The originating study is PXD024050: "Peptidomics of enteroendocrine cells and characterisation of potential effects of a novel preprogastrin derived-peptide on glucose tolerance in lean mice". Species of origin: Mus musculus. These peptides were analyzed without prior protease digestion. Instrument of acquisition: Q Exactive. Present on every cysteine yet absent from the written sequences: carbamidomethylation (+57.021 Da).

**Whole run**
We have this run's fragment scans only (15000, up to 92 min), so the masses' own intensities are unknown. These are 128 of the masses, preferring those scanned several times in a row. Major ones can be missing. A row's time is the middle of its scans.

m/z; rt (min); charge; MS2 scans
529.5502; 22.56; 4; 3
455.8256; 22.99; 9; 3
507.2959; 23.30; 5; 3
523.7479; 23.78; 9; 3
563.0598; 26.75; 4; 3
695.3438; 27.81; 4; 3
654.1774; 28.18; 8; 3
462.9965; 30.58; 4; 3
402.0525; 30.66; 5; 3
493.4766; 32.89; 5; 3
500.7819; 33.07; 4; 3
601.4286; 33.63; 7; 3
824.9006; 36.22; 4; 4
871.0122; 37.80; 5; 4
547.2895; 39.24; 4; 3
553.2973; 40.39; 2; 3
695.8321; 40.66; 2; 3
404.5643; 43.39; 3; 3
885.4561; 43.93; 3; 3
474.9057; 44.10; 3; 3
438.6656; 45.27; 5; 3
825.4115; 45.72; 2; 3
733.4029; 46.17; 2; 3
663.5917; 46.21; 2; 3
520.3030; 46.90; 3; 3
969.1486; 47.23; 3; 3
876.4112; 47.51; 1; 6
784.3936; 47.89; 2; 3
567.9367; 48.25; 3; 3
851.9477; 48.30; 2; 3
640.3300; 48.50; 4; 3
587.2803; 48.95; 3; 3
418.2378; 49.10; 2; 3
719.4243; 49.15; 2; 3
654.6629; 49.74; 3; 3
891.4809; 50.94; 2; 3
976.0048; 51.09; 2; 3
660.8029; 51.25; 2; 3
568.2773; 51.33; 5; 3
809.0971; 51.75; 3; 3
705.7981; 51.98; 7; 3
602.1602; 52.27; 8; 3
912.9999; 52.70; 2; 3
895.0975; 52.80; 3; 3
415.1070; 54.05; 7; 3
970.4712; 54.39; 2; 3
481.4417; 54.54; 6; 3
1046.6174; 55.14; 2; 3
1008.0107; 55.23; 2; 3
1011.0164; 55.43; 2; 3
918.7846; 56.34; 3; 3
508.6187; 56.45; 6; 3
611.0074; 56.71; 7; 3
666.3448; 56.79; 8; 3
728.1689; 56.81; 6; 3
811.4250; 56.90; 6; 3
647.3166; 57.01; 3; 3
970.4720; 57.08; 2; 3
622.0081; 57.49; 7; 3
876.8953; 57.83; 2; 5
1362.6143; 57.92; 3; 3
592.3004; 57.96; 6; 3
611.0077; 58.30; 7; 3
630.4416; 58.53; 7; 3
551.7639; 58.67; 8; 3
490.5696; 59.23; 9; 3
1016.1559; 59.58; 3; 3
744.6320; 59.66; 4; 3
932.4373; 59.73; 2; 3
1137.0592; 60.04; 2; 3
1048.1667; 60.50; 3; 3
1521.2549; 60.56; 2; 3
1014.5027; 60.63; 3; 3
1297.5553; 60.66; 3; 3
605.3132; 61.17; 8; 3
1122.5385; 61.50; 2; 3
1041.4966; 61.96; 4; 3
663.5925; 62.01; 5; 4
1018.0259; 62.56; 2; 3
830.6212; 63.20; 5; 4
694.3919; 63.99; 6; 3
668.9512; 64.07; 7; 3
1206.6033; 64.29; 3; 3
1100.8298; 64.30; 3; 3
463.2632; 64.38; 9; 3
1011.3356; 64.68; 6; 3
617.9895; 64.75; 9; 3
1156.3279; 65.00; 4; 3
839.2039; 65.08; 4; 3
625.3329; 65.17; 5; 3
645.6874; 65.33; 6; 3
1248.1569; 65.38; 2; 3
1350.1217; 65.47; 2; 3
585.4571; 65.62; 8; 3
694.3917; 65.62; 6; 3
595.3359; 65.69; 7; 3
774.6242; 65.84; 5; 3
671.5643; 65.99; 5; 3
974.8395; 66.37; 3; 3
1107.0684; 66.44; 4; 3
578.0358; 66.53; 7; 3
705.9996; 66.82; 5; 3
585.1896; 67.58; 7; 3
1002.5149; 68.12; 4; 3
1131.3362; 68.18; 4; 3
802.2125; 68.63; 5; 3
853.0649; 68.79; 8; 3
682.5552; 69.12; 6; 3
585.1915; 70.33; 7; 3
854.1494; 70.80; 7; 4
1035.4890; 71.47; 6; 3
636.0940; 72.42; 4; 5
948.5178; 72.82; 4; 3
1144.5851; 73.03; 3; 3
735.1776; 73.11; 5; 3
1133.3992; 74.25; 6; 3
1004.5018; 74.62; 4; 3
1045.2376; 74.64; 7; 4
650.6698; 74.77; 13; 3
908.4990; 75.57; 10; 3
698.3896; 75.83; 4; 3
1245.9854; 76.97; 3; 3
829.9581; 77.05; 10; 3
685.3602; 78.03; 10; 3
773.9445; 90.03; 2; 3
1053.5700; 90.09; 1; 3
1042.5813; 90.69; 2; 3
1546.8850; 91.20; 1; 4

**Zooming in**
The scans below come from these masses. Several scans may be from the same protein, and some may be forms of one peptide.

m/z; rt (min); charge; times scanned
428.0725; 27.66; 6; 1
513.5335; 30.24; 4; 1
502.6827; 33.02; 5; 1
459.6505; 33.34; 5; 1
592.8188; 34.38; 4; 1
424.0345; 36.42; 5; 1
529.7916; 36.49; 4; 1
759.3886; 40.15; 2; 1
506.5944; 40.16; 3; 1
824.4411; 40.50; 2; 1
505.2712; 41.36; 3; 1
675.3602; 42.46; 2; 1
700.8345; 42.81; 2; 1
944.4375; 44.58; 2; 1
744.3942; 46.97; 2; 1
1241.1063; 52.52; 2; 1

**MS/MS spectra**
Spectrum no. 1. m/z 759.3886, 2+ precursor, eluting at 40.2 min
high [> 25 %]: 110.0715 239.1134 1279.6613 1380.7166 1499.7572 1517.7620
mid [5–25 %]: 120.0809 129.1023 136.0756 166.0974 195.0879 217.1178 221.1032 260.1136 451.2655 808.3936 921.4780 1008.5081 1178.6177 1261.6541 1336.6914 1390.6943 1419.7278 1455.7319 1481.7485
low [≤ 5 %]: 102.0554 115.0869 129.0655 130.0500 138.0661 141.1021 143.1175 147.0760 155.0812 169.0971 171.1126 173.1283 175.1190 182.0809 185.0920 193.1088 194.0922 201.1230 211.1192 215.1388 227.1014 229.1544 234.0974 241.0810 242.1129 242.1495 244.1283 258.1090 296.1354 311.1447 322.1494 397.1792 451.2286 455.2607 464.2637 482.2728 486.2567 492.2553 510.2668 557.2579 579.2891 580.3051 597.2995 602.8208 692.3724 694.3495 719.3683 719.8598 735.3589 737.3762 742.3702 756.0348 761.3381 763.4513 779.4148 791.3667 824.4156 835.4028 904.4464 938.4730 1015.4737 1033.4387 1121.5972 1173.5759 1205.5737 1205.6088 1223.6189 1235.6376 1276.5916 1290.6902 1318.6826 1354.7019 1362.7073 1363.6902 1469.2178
Peaks accounted for:
Imm-E 102.0554
Imm-H 110.0715
Imm-Y 136.0756
internal GL-CO 143.1175
internal GL 171.1126
internal LS-CO 173.1283
y1 182.0809
internal LS 201.1230
a2 211.1192
b2-H2O 221.1032
b2 239.1134
b3-H2O 322.1494
b4 397.1792
y3 451.2655
a5 482.2728
b5-H2O 492.2553
b5 510.2668
b6-H2O 579.2891
y4 580.3051
b6 597.2995
b7-H2O 692.3724
y5 694.3495
y6-NH3 791.3667
y6 808.3936
b8 824.4156
y7-NH3 904.4464
y7 921.4780
b9 938.4730
y8 1008.5081
y9 1121.5972
y10 1178.6177
b11-H2O 1205.6088
b11 1223.6189
y11-H2O 1261.6541
y11 1279.6613
b12-H2O 1318.6826
b12 1336.6914
y12-H2O 1362.7073
y12-NH3 1363.6902
y12 1380.7166
precursor 1517.7620
Best candidate: HTTGLSLNNERLY (confidence 0.99)

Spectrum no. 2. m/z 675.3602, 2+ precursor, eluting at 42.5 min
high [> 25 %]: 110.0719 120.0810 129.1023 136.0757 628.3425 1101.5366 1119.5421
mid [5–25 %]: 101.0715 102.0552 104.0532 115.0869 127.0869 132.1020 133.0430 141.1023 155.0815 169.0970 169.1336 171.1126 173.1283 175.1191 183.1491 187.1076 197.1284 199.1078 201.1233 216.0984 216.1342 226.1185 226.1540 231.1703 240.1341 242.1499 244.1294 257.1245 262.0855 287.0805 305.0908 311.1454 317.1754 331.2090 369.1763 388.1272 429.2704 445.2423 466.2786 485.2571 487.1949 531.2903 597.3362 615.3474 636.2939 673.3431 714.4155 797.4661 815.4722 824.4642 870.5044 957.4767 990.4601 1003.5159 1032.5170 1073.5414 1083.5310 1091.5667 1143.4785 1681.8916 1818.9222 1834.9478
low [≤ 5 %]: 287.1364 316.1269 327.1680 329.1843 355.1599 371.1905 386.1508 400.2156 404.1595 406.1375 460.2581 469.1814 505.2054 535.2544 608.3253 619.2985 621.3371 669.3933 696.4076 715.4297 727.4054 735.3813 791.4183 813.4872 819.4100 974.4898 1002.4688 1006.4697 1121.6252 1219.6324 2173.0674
Peaks accounted for:
y1 132.1020
Imm-C(cam) 133.0430
b2-NH3 199.1078
b2 216.1342
y2 231.1703
b5 445.2423
y5 535.2544
b7-H2O 597.3362
b7 615.3474
b8-H2O 696.4076
b8 714.4155
b10-H2O 957.4767
b11 1032.5170
b12-H2O 1101.5366
b12 1119.5421
Best candidate: SKASAGLVTCGSVL (confidence 0.99)

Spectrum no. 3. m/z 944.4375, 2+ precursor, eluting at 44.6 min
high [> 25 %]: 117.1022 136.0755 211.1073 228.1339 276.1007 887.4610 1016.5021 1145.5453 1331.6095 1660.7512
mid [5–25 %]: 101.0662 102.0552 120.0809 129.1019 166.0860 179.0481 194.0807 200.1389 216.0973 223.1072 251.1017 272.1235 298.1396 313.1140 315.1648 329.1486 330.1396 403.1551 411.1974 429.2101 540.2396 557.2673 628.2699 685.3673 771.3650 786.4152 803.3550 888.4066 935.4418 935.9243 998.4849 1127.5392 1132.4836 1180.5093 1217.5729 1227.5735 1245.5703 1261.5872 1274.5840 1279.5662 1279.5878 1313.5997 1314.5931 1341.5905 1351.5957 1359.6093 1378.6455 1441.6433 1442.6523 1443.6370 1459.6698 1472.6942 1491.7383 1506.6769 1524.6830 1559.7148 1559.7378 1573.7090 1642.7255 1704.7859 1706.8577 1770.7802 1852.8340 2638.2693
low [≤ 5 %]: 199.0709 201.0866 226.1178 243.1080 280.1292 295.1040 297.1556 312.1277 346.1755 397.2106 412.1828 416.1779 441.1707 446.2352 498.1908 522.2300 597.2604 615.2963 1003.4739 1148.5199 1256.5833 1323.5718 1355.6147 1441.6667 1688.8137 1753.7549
Peaks accounted for:
Imm-E 102.0552
Imm-F 120.0809
Imm-Y 136.0755
y1 166.0860
a2 200.1389
b2-NH3 211.1073
internal QS 216.0973
internal SY-CO 223.1072
b2 228.1339
internal NQ 243.1080
internal SY 251.1017
b3-H2O 297.1556
b3-NH3 298.1396
internal QSN-H2O 312.1277
b3 315.1648
y2 329.1486
internal QSN 330.1396
b4-H2O 411.1974
b4-NH3 412.1828
y3 416.1779
b4 429.2101
b5-NH3 540.2396
b5 557.2673
b6-NH3 597.2604
y5 685.3673
b14-H2O 2+ 771.3650
y6 786.4152
y7 887.4610
precursor-NH3 2+ 935.9243
y8-H2O 998.4849
y8 1016.5021
y9-H2O 1127.5392
y9 1145.5453
y10-H2O 1256.5833
y10 1274.5840
y11-H2O 1313.5997
y11-NH3 1314.5931
y11 1331.6095
b12-H2O 1341.5905
b12 1359.6093
y12-H2O 1441.6667
y12-NH3 1442.6523
y12 1459.6698
b13 1472.6942
b14 1559.7378
y13 1573.7090
y14-H2O 1642.7255
y14 1660.7512
b15-H2O 1704.7859
y15-H2O 1770.7802
Best candidate: VQSNQGEEETTRISYF (confidence 0.99)

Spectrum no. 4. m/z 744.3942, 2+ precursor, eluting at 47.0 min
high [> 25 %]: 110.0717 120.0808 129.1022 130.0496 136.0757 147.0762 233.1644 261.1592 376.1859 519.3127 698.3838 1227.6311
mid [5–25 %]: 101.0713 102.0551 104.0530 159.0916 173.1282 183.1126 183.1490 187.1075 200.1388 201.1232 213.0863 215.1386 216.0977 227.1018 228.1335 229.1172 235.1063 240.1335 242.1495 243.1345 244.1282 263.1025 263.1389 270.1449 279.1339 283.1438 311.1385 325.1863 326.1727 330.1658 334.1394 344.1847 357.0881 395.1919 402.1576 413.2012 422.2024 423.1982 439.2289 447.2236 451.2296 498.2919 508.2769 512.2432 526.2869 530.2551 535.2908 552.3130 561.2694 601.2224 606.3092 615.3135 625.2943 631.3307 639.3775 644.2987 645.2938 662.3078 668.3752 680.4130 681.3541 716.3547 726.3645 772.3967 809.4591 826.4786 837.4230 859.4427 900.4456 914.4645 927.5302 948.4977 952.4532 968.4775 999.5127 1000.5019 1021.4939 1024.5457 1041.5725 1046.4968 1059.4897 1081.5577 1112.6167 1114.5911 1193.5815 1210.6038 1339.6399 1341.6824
Peaks accounted for:
Imm-Q 101.0713
Imm-F 120.0808
y1-NH3 130.0496
y1 147.0762
internal NL-CO 200.1388
internal NT 216.0977
internal NL 228.1335
a2 233.1644
internal FD-CO 235.1063
y2-H2O 242.1495
y2-NH3 243.1345
b2 261.1592
internal FD 263.1025
internal PNL 325.1863
internal FDA 334.1394
b3 376.1859
internal PNLN 439.2289
b4 447.2236
internal PNLNL 552.3130
b5 561.2694
b11-NH3 2+ 606.3092
b6-H2O 644.2987
b6-NH3 645.2938
b6 662.3078
y6-NH3 681.3541
y6 698.3838
b7-H2O 772.3967
y7-NH3 809.4591
y7 826.4786
y8 927.5302
y9-NH3 1024.5457
y9 1041.5725
y10 1112.6167
b10 1114.5911
b11-H2O 1210.6038
y11 1227.6311
Best candidate: IFDANTKPNLNLQ (confidence 0.99)

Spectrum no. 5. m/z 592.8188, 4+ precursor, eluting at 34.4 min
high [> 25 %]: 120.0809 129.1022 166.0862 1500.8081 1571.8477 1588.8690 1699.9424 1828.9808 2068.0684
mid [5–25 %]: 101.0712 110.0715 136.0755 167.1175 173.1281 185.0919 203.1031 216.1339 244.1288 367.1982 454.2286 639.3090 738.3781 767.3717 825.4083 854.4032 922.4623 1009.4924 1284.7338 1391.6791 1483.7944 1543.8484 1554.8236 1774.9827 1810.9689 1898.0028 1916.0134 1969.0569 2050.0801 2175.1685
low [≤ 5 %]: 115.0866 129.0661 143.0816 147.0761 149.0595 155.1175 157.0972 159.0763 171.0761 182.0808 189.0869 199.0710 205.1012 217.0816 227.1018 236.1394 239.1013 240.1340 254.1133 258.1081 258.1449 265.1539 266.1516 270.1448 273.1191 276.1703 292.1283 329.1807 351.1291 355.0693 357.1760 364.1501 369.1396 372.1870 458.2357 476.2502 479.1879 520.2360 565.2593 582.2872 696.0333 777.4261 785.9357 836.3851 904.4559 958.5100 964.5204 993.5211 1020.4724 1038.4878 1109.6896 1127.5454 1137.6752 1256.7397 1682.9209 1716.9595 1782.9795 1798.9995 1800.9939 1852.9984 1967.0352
Peaks accounted for:
Imm-H 110.0715
Imm-F 120.0809
y1 166.0862
internal ST-H2O 171.0761
internal TT-H2O 185.0919
internal ST 189.0869
internal TD-H2O 199.0710
internal TT 203.1031
internal TD 217.0816
internal KE-H2O 240.1340
internal KE 258.1449
y2 265.1539
internal AKE 329.1807
internal FTD 364.1501
b13-H2O 2+ 777.4261
b16 2+ 958.5100
b17-NH3 2+ 993.5211
b9 1137.6752
a10 1256.7397
b10 1284.7338
b12-NH3 1483.7944
b12 1500.8081
a13 1543.8484
b13-NH3 1554.8236
b13 1571.8477
b14-NH3 1682.9209
b14 1699.9424
a15 1800.9939
b15-H2O 1810.9689
b15 1828.9808
b16-H2O 1898.0028
b16 1916.0134
Best candidate: MIRRHKTTIFTDAKESSTVF (confidence 0.90)

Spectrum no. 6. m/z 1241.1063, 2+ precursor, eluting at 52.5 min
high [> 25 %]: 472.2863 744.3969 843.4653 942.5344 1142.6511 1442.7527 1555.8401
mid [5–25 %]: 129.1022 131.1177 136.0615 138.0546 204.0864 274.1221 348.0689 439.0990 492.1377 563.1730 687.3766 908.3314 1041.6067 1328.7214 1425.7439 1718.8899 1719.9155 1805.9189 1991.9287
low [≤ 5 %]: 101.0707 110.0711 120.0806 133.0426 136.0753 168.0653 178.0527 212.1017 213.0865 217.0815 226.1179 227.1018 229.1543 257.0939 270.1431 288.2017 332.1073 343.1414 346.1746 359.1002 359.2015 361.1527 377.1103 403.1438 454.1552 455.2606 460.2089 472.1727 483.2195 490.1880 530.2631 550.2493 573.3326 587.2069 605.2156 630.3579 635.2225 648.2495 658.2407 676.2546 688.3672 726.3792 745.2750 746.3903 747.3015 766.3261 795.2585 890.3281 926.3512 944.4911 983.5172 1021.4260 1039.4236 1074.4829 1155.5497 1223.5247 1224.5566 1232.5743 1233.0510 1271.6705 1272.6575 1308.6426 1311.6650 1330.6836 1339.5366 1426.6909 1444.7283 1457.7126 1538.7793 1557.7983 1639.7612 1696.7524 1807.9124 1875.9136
Peaks accounted for:
Imm-C(cam) 133.0426
Imm-Y 136.0753
internal SE 217.0815
b2 274.1221
y2 288.2017
internal SED 332.1073
b3-H2O 343.1414
internal CSE-H2O 359.1002
b3 361.1527
internal CSE 377.1103
internal SEDA 403.1438
y4-NH3 455.2606
y4 472.2863
b4 490.1880
internal CSED 492.1377
y5 573.3326
b5-H2O 587.2069
b5 605.2156
y6 630.3579
b6-H2O 658.2407
b6 676.2546
y7 687.3766
y8-H2O 726.3792
y8 744.3969
b7-H2O 745.2750
y9 843.4653
b8-H2O 908.3314
b8 926.3512
y10 942.5344
b9-H2O 1021.4260
b9 1039.4236
y11 1041.6067
y12 1142.6511
precursor-NH3 2+ 1232.5743
y13 1271.6705
y14-NH3 1311.6650
y14 1328.7214
b12 1339.5366
y15-NH3 1425.7439
y15 1442.7527
y16 1555.8401
y17 1718.8899
y18 1805.9189
b20-H2O 1991.9287
Best candidate: LCSEDASYINGETVVVGGGTPSRL (confidence 0.99)

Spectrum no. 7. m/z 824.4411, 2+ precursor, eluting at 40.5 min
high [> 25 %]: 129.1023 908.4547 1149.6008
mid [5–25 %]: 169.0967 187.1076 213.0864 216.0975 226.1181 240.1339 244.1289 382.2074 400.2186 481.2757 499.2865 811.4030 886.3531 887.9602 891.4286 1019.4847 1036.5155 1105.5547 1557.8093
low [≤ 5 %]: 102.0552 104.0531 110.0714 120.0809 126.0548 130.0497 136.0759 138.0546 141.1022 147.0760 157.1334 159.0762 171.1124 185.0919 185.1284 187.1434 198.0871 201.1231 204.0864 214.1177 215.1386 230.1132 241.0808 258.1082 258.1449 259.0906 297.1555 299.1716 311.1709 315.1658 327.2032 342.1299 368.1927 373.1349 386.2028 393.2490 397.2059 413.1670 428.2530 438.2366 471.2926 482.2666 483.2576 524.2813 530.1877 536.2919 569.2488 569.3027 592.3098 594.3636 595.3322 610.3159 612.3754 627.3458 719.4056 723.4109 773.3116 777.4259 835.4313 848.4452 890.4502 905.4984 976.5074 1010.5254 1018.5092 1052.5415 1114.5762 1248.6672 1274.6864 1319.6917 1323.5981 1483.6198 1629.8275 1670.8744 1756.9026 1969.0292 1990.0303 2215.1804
Peaks accounted for:
Imm-E 102.0552
y1-H2O 130.0497
internal PA-CO 141.1022
a2 157.1334
internal PA 169.0967
b2 185.1284
internal NT-H2O 198.0871
internal TV 201.1231
internal NT 216.0975
internal QP 226.1181
y2-H2O 258.1082
y2-NH3 259.0906
internal NTV-H2O 297.1555
b3 299.1716
internal NTV 315.1658
b4-H2O 382.2074
b4 400.2186
internal INTV 428.2530
a5 471.2926
b5-H2O 481.2757
b5 499.2865
internal PPANR 536.2919
b6-H2O 594.3636
b6 612.3754
y7 811.4030
y8-H2O 890.4502
y8-NH3 891.4286
y8 908.4547
y9-H2O 1018.5092
y9-NH3 1019.4847
y9 1036.5155
y10 1149.6008
y11 1248.6672
Best candidate: AINTVLQPPANRPQE (confidence 0.99)

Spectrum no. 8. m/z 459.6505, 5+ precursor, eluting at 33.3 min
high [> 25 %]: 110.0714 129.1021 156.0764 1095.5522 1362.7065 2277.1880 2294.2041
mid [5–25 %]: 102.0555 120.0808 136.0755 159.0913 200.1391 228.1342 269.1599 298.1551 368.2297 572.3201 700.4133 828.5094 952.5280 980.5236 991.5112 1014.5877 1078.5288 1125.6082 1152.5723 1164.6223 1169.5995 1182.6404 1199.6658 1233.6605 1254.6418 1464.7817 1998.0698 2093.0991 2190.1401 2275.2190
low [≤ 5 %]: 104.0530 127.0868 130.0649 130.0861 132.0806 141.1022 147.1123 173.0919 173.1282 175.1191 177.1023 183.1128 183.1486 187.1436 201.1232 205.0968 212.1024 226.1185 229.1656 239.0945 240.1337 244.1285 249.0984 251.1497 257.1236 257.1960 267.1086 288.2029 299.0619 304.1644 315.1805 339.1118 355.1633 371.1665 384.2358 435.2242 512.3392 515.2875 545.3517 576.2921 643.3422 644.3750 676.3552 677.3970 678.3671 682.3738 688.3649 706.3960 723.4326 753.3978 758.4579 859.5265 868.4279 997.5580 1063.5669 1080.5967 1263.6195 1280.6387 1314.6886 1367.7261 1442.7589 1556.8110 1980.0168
Peaks accounted for:
Imm-E 102.0555
Imm-H 110.0714
Imm-F 120.0808
y1 156.0764
Imm-W 159.0913
internal GF-CO 177.1023
a2 200.1391
internal GF 205.0968
internal PN 212.1024
b2 228.1342
y2-H2O 251.1497
internal KK 257.1960
y2 269.1599
internal GFV 304.1644
internal WK 315.1805
y3 368.2297
b3 384.2358
y5 572.3201
y6 700.4133
b6-NH3 706.3960
b6 723.4326
y7 828.5094
a9 952.5280
b9 980.5236
y8-NH3 997.5580
y8 1014.5877
b10-NH3 1078.5288
b10 1095.5522
y9-NH3 1125.6082
b11 1152.5723
y10-NH3 1182.6404
y10 1199.6658
b12-NH3 1263.6195
b12 1280.6387
y11 1314.6886
y12-H2O 1367.7261
y13 1442.7589
precursor 2294.2041
Best candidate: NIRKPNEGADGQWKKGFVLH (confidence 0.99)

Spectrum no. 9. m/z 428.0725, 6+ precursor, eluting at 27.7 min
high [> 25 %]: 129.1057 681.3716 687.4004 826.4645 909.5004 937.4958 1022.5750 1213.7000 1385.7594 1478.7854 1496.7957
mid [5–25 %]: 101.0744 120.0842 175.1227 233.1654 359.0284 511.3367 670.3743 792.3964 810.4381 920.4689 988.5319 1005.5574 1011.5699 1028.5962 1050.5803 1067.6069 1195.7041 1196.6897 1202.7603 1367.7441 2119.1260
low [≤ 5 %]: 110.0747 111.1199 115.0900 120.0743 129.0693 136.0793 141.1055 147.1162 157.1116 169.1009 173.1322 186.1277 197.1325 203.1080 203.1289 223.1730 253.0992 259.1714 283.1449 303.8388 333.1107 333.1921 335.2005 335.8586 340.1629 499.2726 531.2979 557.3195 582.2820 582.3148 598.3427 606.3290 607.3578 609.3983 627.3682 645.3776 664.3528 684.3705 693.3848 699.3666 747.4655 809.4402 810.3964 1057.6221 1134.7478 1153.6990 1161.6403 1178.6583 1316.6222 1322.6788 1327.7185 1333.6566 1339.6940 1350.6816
Peaks accounted for:
y5-H2O 2+ 335.2005
internal DRRA 499.2726
y4 531.2979
y10 2+ 607.3578
b6-NH3 664.3528
y5-NH3 670.3743
b6 681.3716
y12-H2O 2+ 684.3705
y5 687.4004
y12 2+ 693.3848
b7 809.4402
a8 909.5004
b8-NH3 920.4689
b8 937.4958
y8-NH3 1011.5699
y8 1028.5962
b9 1050.5803
y10-H2O 1195.7041
y10-NH3 1196.6897
y10 1213.7000
b12-NH3 1333.6566
b12 1350.6816
y12-H2O 1367.7441
y12 1385.7594
y13-NH3 1496.7957
Best candidate: VGRRPDQQLQGDGKLIDRRAER (confidence 0.90)

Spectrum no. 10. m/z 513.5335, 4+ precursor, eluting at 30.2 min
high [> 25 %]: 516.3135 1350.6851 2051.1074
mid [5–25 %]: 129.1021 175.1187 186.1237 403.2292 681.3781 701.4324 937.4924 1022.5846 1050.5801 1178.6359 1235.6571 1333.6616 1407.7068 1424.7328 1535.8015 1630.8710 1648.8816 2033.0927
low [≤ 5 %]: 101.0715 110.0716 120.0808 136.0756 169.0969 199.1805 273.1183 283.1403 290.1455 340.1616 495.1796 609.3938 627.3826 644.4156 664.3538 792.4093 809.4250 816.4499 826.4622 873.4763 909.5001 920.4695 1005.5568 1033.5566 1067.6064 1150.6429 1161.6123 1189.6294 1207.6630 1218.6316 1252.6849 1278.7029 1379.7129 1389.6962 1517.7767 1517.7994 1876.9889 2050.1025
Against scan 9, this peptide measures about 512.29 Da lighter. Recurring here: that scan's b6, b8, b9 and b12. Moved by the same mass: that scan's y5 to 175.1187 (y1 here), y8 to 516.3135 (y4 here), y12 to 873.4763 (y8 here).
Peaks accounted for:
Imm-Q 101.0715
a2 129.1021
y1 175.1187
internal GK 186.1237
y2-NH3 273.1183
y2 290.1455
y3 403.2292
y4 516.3135
y5-NH3 627.3826
b6-NH3 664.3538
b6 681.3781
y6 701.4324
b7-NH3 792.4093
y7 816.4499
y8 873.4763
a8 909.5001
b8-NH3 920.4695
b8 937.4924
a9 1022.5846
b9-NH3 1033.5566
b9 1050.5801
a10 1150.6429
b10-NH3 1161.6123
b10 1178.6359
a11 1207.6630
b11-NH3 1218.6316
b11 1235.6571
b12-NH3 1333.6616
b12 1350.6851
a13 1379.7129
b13-H2O 1389.6962
b13 1407.7068
b14-H2O 1517.7994
b14 1535.8015
b15-H2O 1630.8710
b15 1648.8816
b17 1876.9889
precursor 2051.1074
Best candidate: VGRRPDQQLQGDGKLIDR (confidence 0.99)

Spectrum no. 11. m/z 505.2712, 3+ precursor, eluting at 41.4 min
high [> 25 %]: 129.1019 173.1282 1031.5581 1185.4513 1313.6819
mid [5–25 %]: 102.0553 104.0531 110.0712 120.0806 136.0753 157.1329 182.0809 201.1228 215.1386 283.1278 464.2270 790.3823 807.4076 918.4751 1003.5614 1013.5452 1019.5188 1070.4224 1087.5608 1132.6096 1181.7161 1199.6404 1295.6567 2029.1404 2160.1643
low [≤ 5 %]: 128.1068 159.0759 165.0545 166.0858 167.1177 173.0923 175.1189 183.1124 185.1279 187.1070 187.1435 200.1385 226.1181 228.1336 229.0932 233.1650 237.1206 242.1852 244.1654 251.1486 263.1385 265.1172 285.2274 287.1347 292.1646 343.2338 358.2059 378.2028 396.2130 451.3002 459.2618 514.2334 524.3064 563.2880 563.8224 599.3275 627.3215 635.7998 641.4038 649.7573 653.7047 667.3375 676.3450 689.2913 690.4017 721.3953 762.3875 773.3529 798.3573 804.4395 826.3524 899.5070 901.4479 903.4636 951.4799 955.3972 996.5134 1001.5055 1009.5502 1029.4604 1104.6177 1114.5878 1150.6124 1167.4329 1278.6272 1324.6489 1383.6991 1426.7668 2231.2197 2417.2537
Peaks accounted for:
Imm-E 102.0553
Imm-Y 136.0753
a2 173.1282
y1 182.0809
b2-H2O 183.1124
b2 201.1228
y2-H2O 265.1172
y2 283.1278
internal KLT 343.2338
y3-H2O 378.2028
y3 396.2130
internal NNER 514.2334
y4 524.3064
y9 1199.6404
y10 1313.6819
y11 1426.7668
Best candidate: SLNNERLYKLTY (confidence 0.99)

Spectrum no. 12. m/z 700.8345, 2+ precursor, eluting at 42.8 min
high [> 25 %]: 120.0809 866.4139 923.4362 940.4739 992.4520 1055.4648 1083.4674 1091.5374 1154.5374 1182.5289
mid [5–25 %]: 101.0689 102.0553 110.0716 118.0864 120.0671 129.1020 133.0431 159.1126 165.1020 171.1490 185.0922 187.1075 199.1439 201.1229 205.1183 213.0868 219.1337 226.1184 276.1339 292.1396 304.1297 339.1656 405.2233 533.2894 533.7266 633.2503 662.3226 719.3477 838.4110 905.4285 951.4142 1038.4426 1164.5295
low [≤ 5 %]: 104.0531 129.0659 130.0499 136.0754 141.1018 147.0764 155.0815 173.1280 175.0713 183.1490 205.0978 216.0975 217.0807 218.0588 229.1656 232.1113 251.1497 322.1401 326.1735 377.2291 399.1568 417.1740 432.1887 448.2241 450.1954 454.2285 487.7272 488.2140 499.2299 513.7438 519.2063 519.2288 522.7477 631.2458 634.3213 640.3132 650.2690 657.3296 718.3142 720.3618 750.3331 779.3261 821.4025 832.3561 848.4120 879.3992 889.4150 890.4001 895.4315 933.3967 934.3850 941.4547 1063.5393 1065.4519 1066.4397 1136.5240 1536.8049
Peaks accounted for:
y1-H2O 102.0553
Imm-H 110.0716
y1 120.0671
Imm-F 120.0809
Imm-C(cam) 133.0431
b2 155.0815
internal VV-CO 171.1490
internal VV 199.1439
y2-H2O 201.1229
internal GF 205.0978
internal GC 218.0588
y2 219.1337
internal HL 251.1497
b3 292.1396
a4 377.2291
b4 405.2233
b5 533.2894
b10-NH3 2+ 533.7266
b6 662.3226
b7 719.3477
b8-H2O 848.4120
b8 866.4139
b9-H2O 905.4285
b9 923.4362
a10 1055.4648
b10-H2O 1065.4519
b10-NH3 1066.4397
b10 1083.4674
a11 1154.5374
b11-H2O 1164.5295
b11 1182.5289
Best candidate: PGHLQEGFGCVVT (confidence 0.99)

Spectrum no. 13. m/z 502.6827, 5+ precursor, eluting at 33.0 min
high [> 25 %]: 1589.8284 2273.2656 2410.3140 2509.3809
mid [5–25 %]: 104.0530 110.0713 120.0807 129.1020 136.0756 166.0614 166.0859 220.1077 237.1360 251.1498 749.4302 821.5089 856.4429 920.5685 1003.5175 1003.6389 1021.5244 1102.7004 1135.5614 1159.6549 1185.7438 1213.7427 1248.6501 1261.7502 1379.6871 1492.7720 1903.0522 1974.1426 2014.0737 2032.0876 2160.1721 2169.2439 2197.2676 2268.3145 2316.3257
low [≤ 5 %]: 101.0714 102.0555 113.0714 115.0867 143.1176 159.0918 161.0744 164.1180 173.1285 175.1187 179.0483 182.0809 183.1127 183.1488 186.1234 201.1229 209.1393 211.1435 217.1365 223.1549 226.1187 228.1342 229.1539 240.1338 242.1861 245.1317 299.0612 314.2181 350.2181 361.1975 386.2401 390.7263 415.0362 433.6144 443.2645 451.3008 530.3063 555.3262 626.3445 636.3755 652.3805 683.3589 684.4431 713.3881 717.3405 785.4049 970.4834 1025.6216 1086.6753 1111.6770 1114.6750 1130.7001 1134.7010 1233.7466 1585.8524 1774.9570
Peaks accounted for:
Imm-E 102.0555
Imm-M 104.0530
Imm-H 110.0713
Imm-F 120.0807
y1 166.0859
internal PL-CO 183.1488
internal KG 186.1234
a2 209.1393
internal PL 211.1435
internal LM-CO 217.1365
internal HL-CO 223.1549
internal LN 228.1342
b2 237.1360
internal LK 242.1861
internal LM 245.1317
internal HL 251.1498
internal KGK 314.2181
b3 350.2181
internal KEK 386.2401
b8 920.5685
y9-H2O 1003.5175
y9 1021.5244
a10 1102.7004
b10 1130.7001
y10 1135.5614
a11 1233.7466
y11 1248.6501
b11 1261.7502
y12 1379.6871
y13 1492.7720
y14 1589.8284
y16 1774.9570
y17 1903.0522
y18-H2O 2014.0737
y18 2032.0876
y19 2160.1721
b20 2273.2656
y21 2410.3140
precursor 2509.3809
Best candidate: VHLKEKGKPLMLNPRTNKGMAF (confidence 0.99)

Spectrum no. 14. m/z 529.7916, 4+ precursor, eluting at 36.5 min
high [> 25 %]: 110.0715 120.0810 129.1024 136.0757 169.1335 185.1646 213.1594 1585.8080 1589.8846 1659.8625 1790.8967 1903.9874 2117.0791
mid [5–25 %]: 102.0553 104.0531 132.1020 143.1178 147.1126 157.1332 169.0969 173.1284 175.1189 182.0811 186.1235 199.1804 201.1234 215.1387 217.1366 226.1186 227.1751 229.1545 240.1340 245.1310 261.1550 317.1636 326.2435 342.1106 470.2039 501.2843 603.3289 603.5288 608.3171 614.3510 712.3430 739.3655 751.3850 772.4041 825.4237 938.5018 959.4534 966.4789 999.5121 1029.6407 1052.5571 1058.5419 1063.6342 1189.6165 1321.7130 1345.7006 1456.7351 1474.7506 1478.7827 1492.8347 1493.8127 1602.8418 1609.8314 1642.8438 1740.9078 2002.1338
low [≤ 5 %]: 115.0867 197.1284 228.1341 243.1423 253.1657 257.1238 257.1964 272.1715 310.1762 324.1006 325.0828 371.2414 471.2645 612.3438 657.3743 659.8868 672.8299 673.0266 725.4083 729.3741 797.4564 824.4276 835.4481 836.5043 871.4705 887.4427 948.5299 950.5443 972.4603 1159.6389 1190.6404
Peaks accounted for:
Imm-E 102.0553
Imm-M 104.0531
Imm-H 110.0715
Imm-Y 136.0757
y1 182.0811
a2 185.1646
internal GK 186.1235
internal LL-CO 199.1804
b2 213.1594
internal LM-CO 217.1366
internal LL 227.1751
internal IN 228.1341
internal NK 243.1423
internal LM 245.1310
internal KK 257.1964
internal MGK 317.1636
y2-H2O 324.1006
b3 326.2435
y2 342.1106
internal NKK 371.2414
y3 470.2039
y18 3+ 673.0266
y5 712.3430
y6 825.4237
y16-NH3 2+ 887.4427
y7 938.5018
y9 1052.5571
y10 1189.6165
y12 1345.7006
y13-H2O 1456.7351
y13 1474.7506
y14-NH3 1585.8080
y14 1602.8418
y15-NH3 1642.8438
y15 1659.8625
y16 1790.8967
y17 1903.9874
Best candidate: VLLMGKEGVHGGLINKKCY (confidence 0.99)

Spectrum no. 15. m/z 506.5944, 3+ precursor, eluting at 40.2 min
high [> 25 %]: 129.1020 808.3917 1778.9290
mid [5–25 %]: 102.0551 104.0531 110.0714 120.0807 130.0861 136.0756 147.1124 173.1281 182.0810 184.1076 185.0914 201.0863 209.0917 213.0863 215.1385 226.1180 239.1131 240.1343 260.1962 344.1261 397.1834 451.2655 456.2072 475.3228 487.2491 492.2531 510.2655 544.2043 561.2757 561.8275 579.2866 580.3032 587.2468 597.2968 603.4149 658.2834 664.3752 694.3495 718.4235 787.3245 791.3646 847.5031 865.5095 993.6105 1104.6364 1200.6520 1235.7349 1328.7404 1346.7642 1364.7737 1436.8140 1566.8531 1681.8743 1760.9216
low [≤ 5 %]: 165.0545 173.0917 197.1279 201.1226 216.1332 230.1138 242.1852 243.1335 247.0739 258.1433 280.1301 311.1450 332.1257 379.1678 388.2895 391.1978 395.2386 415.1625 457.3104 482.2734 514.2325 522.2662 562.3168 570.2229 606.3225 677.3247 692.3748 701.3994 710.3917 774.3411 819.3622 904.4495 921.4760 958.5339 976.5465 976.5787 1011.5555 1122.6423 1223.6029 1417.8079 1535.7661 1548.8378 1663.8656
Same neutral mass as scan 1, in a different charge state and at about the same time. Shared peaks include that scan's b6, b11, y1, y3, y4, y5, y6 and y7.
Peaks accounted for:
Imm-E 102.0551
Imm-H 110.0714
Imm-Y 136.0756
y1 182.0810
b2 239.1131
internal GLS-H2O 240.1343
internal GLS 258.1433
b4-H2O 379.1678
b4 397.1834
y3 451.2655
a5 482.2734
b5-H2O 492.2531
b5 510.2655
internal NNER 514.2325
b6-H2O 579.2866
y4 580.3032
b6 597.2968
y5-NH3 677.3247
b7-H2O 692.3748
y5 694.3495
y6-NH3 791.3646
y6 808.3917
y7-NH3 904.4495
y7 921.4760
b11 1223.6029
Best candidate: HTTGLSLNNERLY (confidence 0.99)
Likely also present: DKPDMAEIEKFDKSKLK, charge 4, m/z 506.27; its peaks: y1 147.1124, y2 260.1962, y3 388.2895, b4 456.2072, y4 475.3228, b5 587.2468, y5 603.4149, b6 658.2834, b7 787.3245, y7 865.5095, y8 993.6105, y9 1122.6423, y10 1235.7349, y11 1364.7737, y13 1566.8531, y14 1681.8743, y15 1778.9290

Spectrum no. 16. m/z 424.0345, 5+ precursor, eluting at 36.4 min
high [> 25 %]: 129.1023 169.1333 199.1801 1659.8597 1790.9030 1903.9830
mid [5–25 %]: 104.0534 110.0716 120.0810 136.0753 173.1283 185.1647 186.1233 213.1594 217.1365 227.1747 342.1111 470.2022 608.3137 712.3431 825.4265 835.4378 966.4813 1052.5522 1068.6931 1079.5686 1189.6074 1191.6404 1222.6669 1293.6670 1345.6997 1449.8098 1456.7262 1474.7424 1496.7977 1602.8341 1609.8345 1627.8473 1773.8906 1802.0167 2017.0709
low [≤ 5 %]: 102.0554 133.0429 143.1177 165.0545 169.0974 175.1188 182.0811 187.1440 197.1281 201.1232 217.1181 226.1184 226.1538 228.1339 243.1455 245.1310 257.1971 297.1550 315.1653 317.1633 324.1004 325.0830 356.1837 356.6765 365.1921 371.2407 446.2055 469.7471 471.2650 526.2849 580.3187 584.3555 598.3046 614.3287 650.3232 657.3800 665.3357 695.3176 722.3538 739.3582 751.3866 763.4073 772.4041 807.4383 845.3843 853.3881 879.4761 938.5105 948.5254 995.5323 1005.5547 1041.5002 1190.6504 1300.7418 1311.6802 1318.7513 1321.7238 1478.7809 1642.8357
Same neutral mass as scan 14, at another charge and at about the same time. Recurring here: scan 14's y9, y10, y12, y13, y14, y15, y16 and y17.
Peaks accounted for:
Imm-E 102.0554
Imm-M 104.0534
Imm-H 110.0716
Imm-C(cam) 133.0429
Imm-Y 136.0753
y1 182.0811
a2 185.1647
internal GK 186.1233
internal LL-CO 199.1801
b2 213.1594
internal LM-CO 217.1365
internal LL 227.1747
internal IN 228.1339
internal NK 243.1455
internal LM 245.1310
internal KK 257.1971
internal GKE-H2O 297.1550
internal GKE 315.1653
internal MGK 317.1633
y2-H2O 324.1004
y2 342.1111
y5 2+ 356.6765
internal HGGL 365.1921
internal NKK 371.2407
internal MGKE 446.2055
y3 470.2022
y4 598.3046
y5-NH3 695.3176
y5 712.3431
y6 825.4265
y7 938.5105
y8 995.5323
y9 1052.5522
y10 1189.6074
y12 1345.6997
y13-H2O 1456.7262
y13 1474.7424
y14 1602.8341
y15-NH3 1642.8357
y15 1659.8597
y16 1790.9030
y17 1903.9830
y18 2017.0709
Best candidate: VLLMGKEGVHGGLINKKCY (confidence 0.99)

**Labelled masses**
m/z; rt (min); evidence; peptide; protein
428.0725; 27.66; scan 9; VGRRPDQQLQGDGKLIDRRAER; Serbp1
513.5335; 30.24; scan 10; VGRRPDQQLQGDGKLIDR; Serbp1
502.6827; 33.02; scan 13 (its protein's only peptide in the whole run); VHLKEKGKPLMLNPRTNKGMAF; Me2 (rests on one peptide)
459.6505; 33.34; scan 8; NIRKPNEGADGQWKKGFVLH; Serbp1
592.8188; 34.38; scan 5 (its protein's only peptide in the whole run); MIRRHKTTIFTDAKESSTVF; Elob (rests on one peptide)
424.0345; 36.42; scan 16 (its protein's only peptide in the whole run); VLLMGKEGVHGGLINKKCY; Pfn1 (rests on one peptide)
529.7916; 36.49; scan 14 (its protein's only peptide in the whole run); VLLMGKEGVHGGLINKKCY; Pfn1 (rests on one peptide)
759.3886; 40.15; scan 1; HTTGLSLNNERLY; Mttp
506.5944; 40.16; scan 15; HTTGLSLNNERLY; Mttp
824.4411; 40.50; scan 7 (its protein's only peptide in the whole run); AINTVLQPPANRPQE; Tgfbi (rests on one peptide)
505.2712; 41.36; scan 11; SLNNERLYKLTY; Mttp
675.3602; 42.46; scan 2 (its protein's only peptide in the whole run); SKASAGLVTCGSVL; Sdf2l1 (rests on one peptide)
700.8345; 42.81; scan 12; PGHLQEGFGCVVT; Serbp1
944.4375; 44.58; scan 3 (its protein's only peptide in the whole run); VQSNQGEEETTRISYF; Txnl1 (rests on one peptide)
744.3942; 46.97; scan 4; IFDANTKPNLNLQ; Ugdh
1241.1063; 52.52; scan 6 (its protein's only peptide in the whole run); LCSEDASYINGETVVVGGGTPSRL; Dhrs4 (rests on one peptide)

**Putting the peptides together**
- Scans 1, 11 and 15: 2 peptides of Microsomal triglyceride transfer protein large subunit (Mttp, O08601). These scans cover residues 22-38 of its 894 residues.
- Scans 8, 9, 10 and 12: 4 peptides of SERPINE1 mRNA-binding protein 1 (Serbp1, Q9CY58). These scans cover residues 2-14, 109-130 and 306-325 of its 407 residues.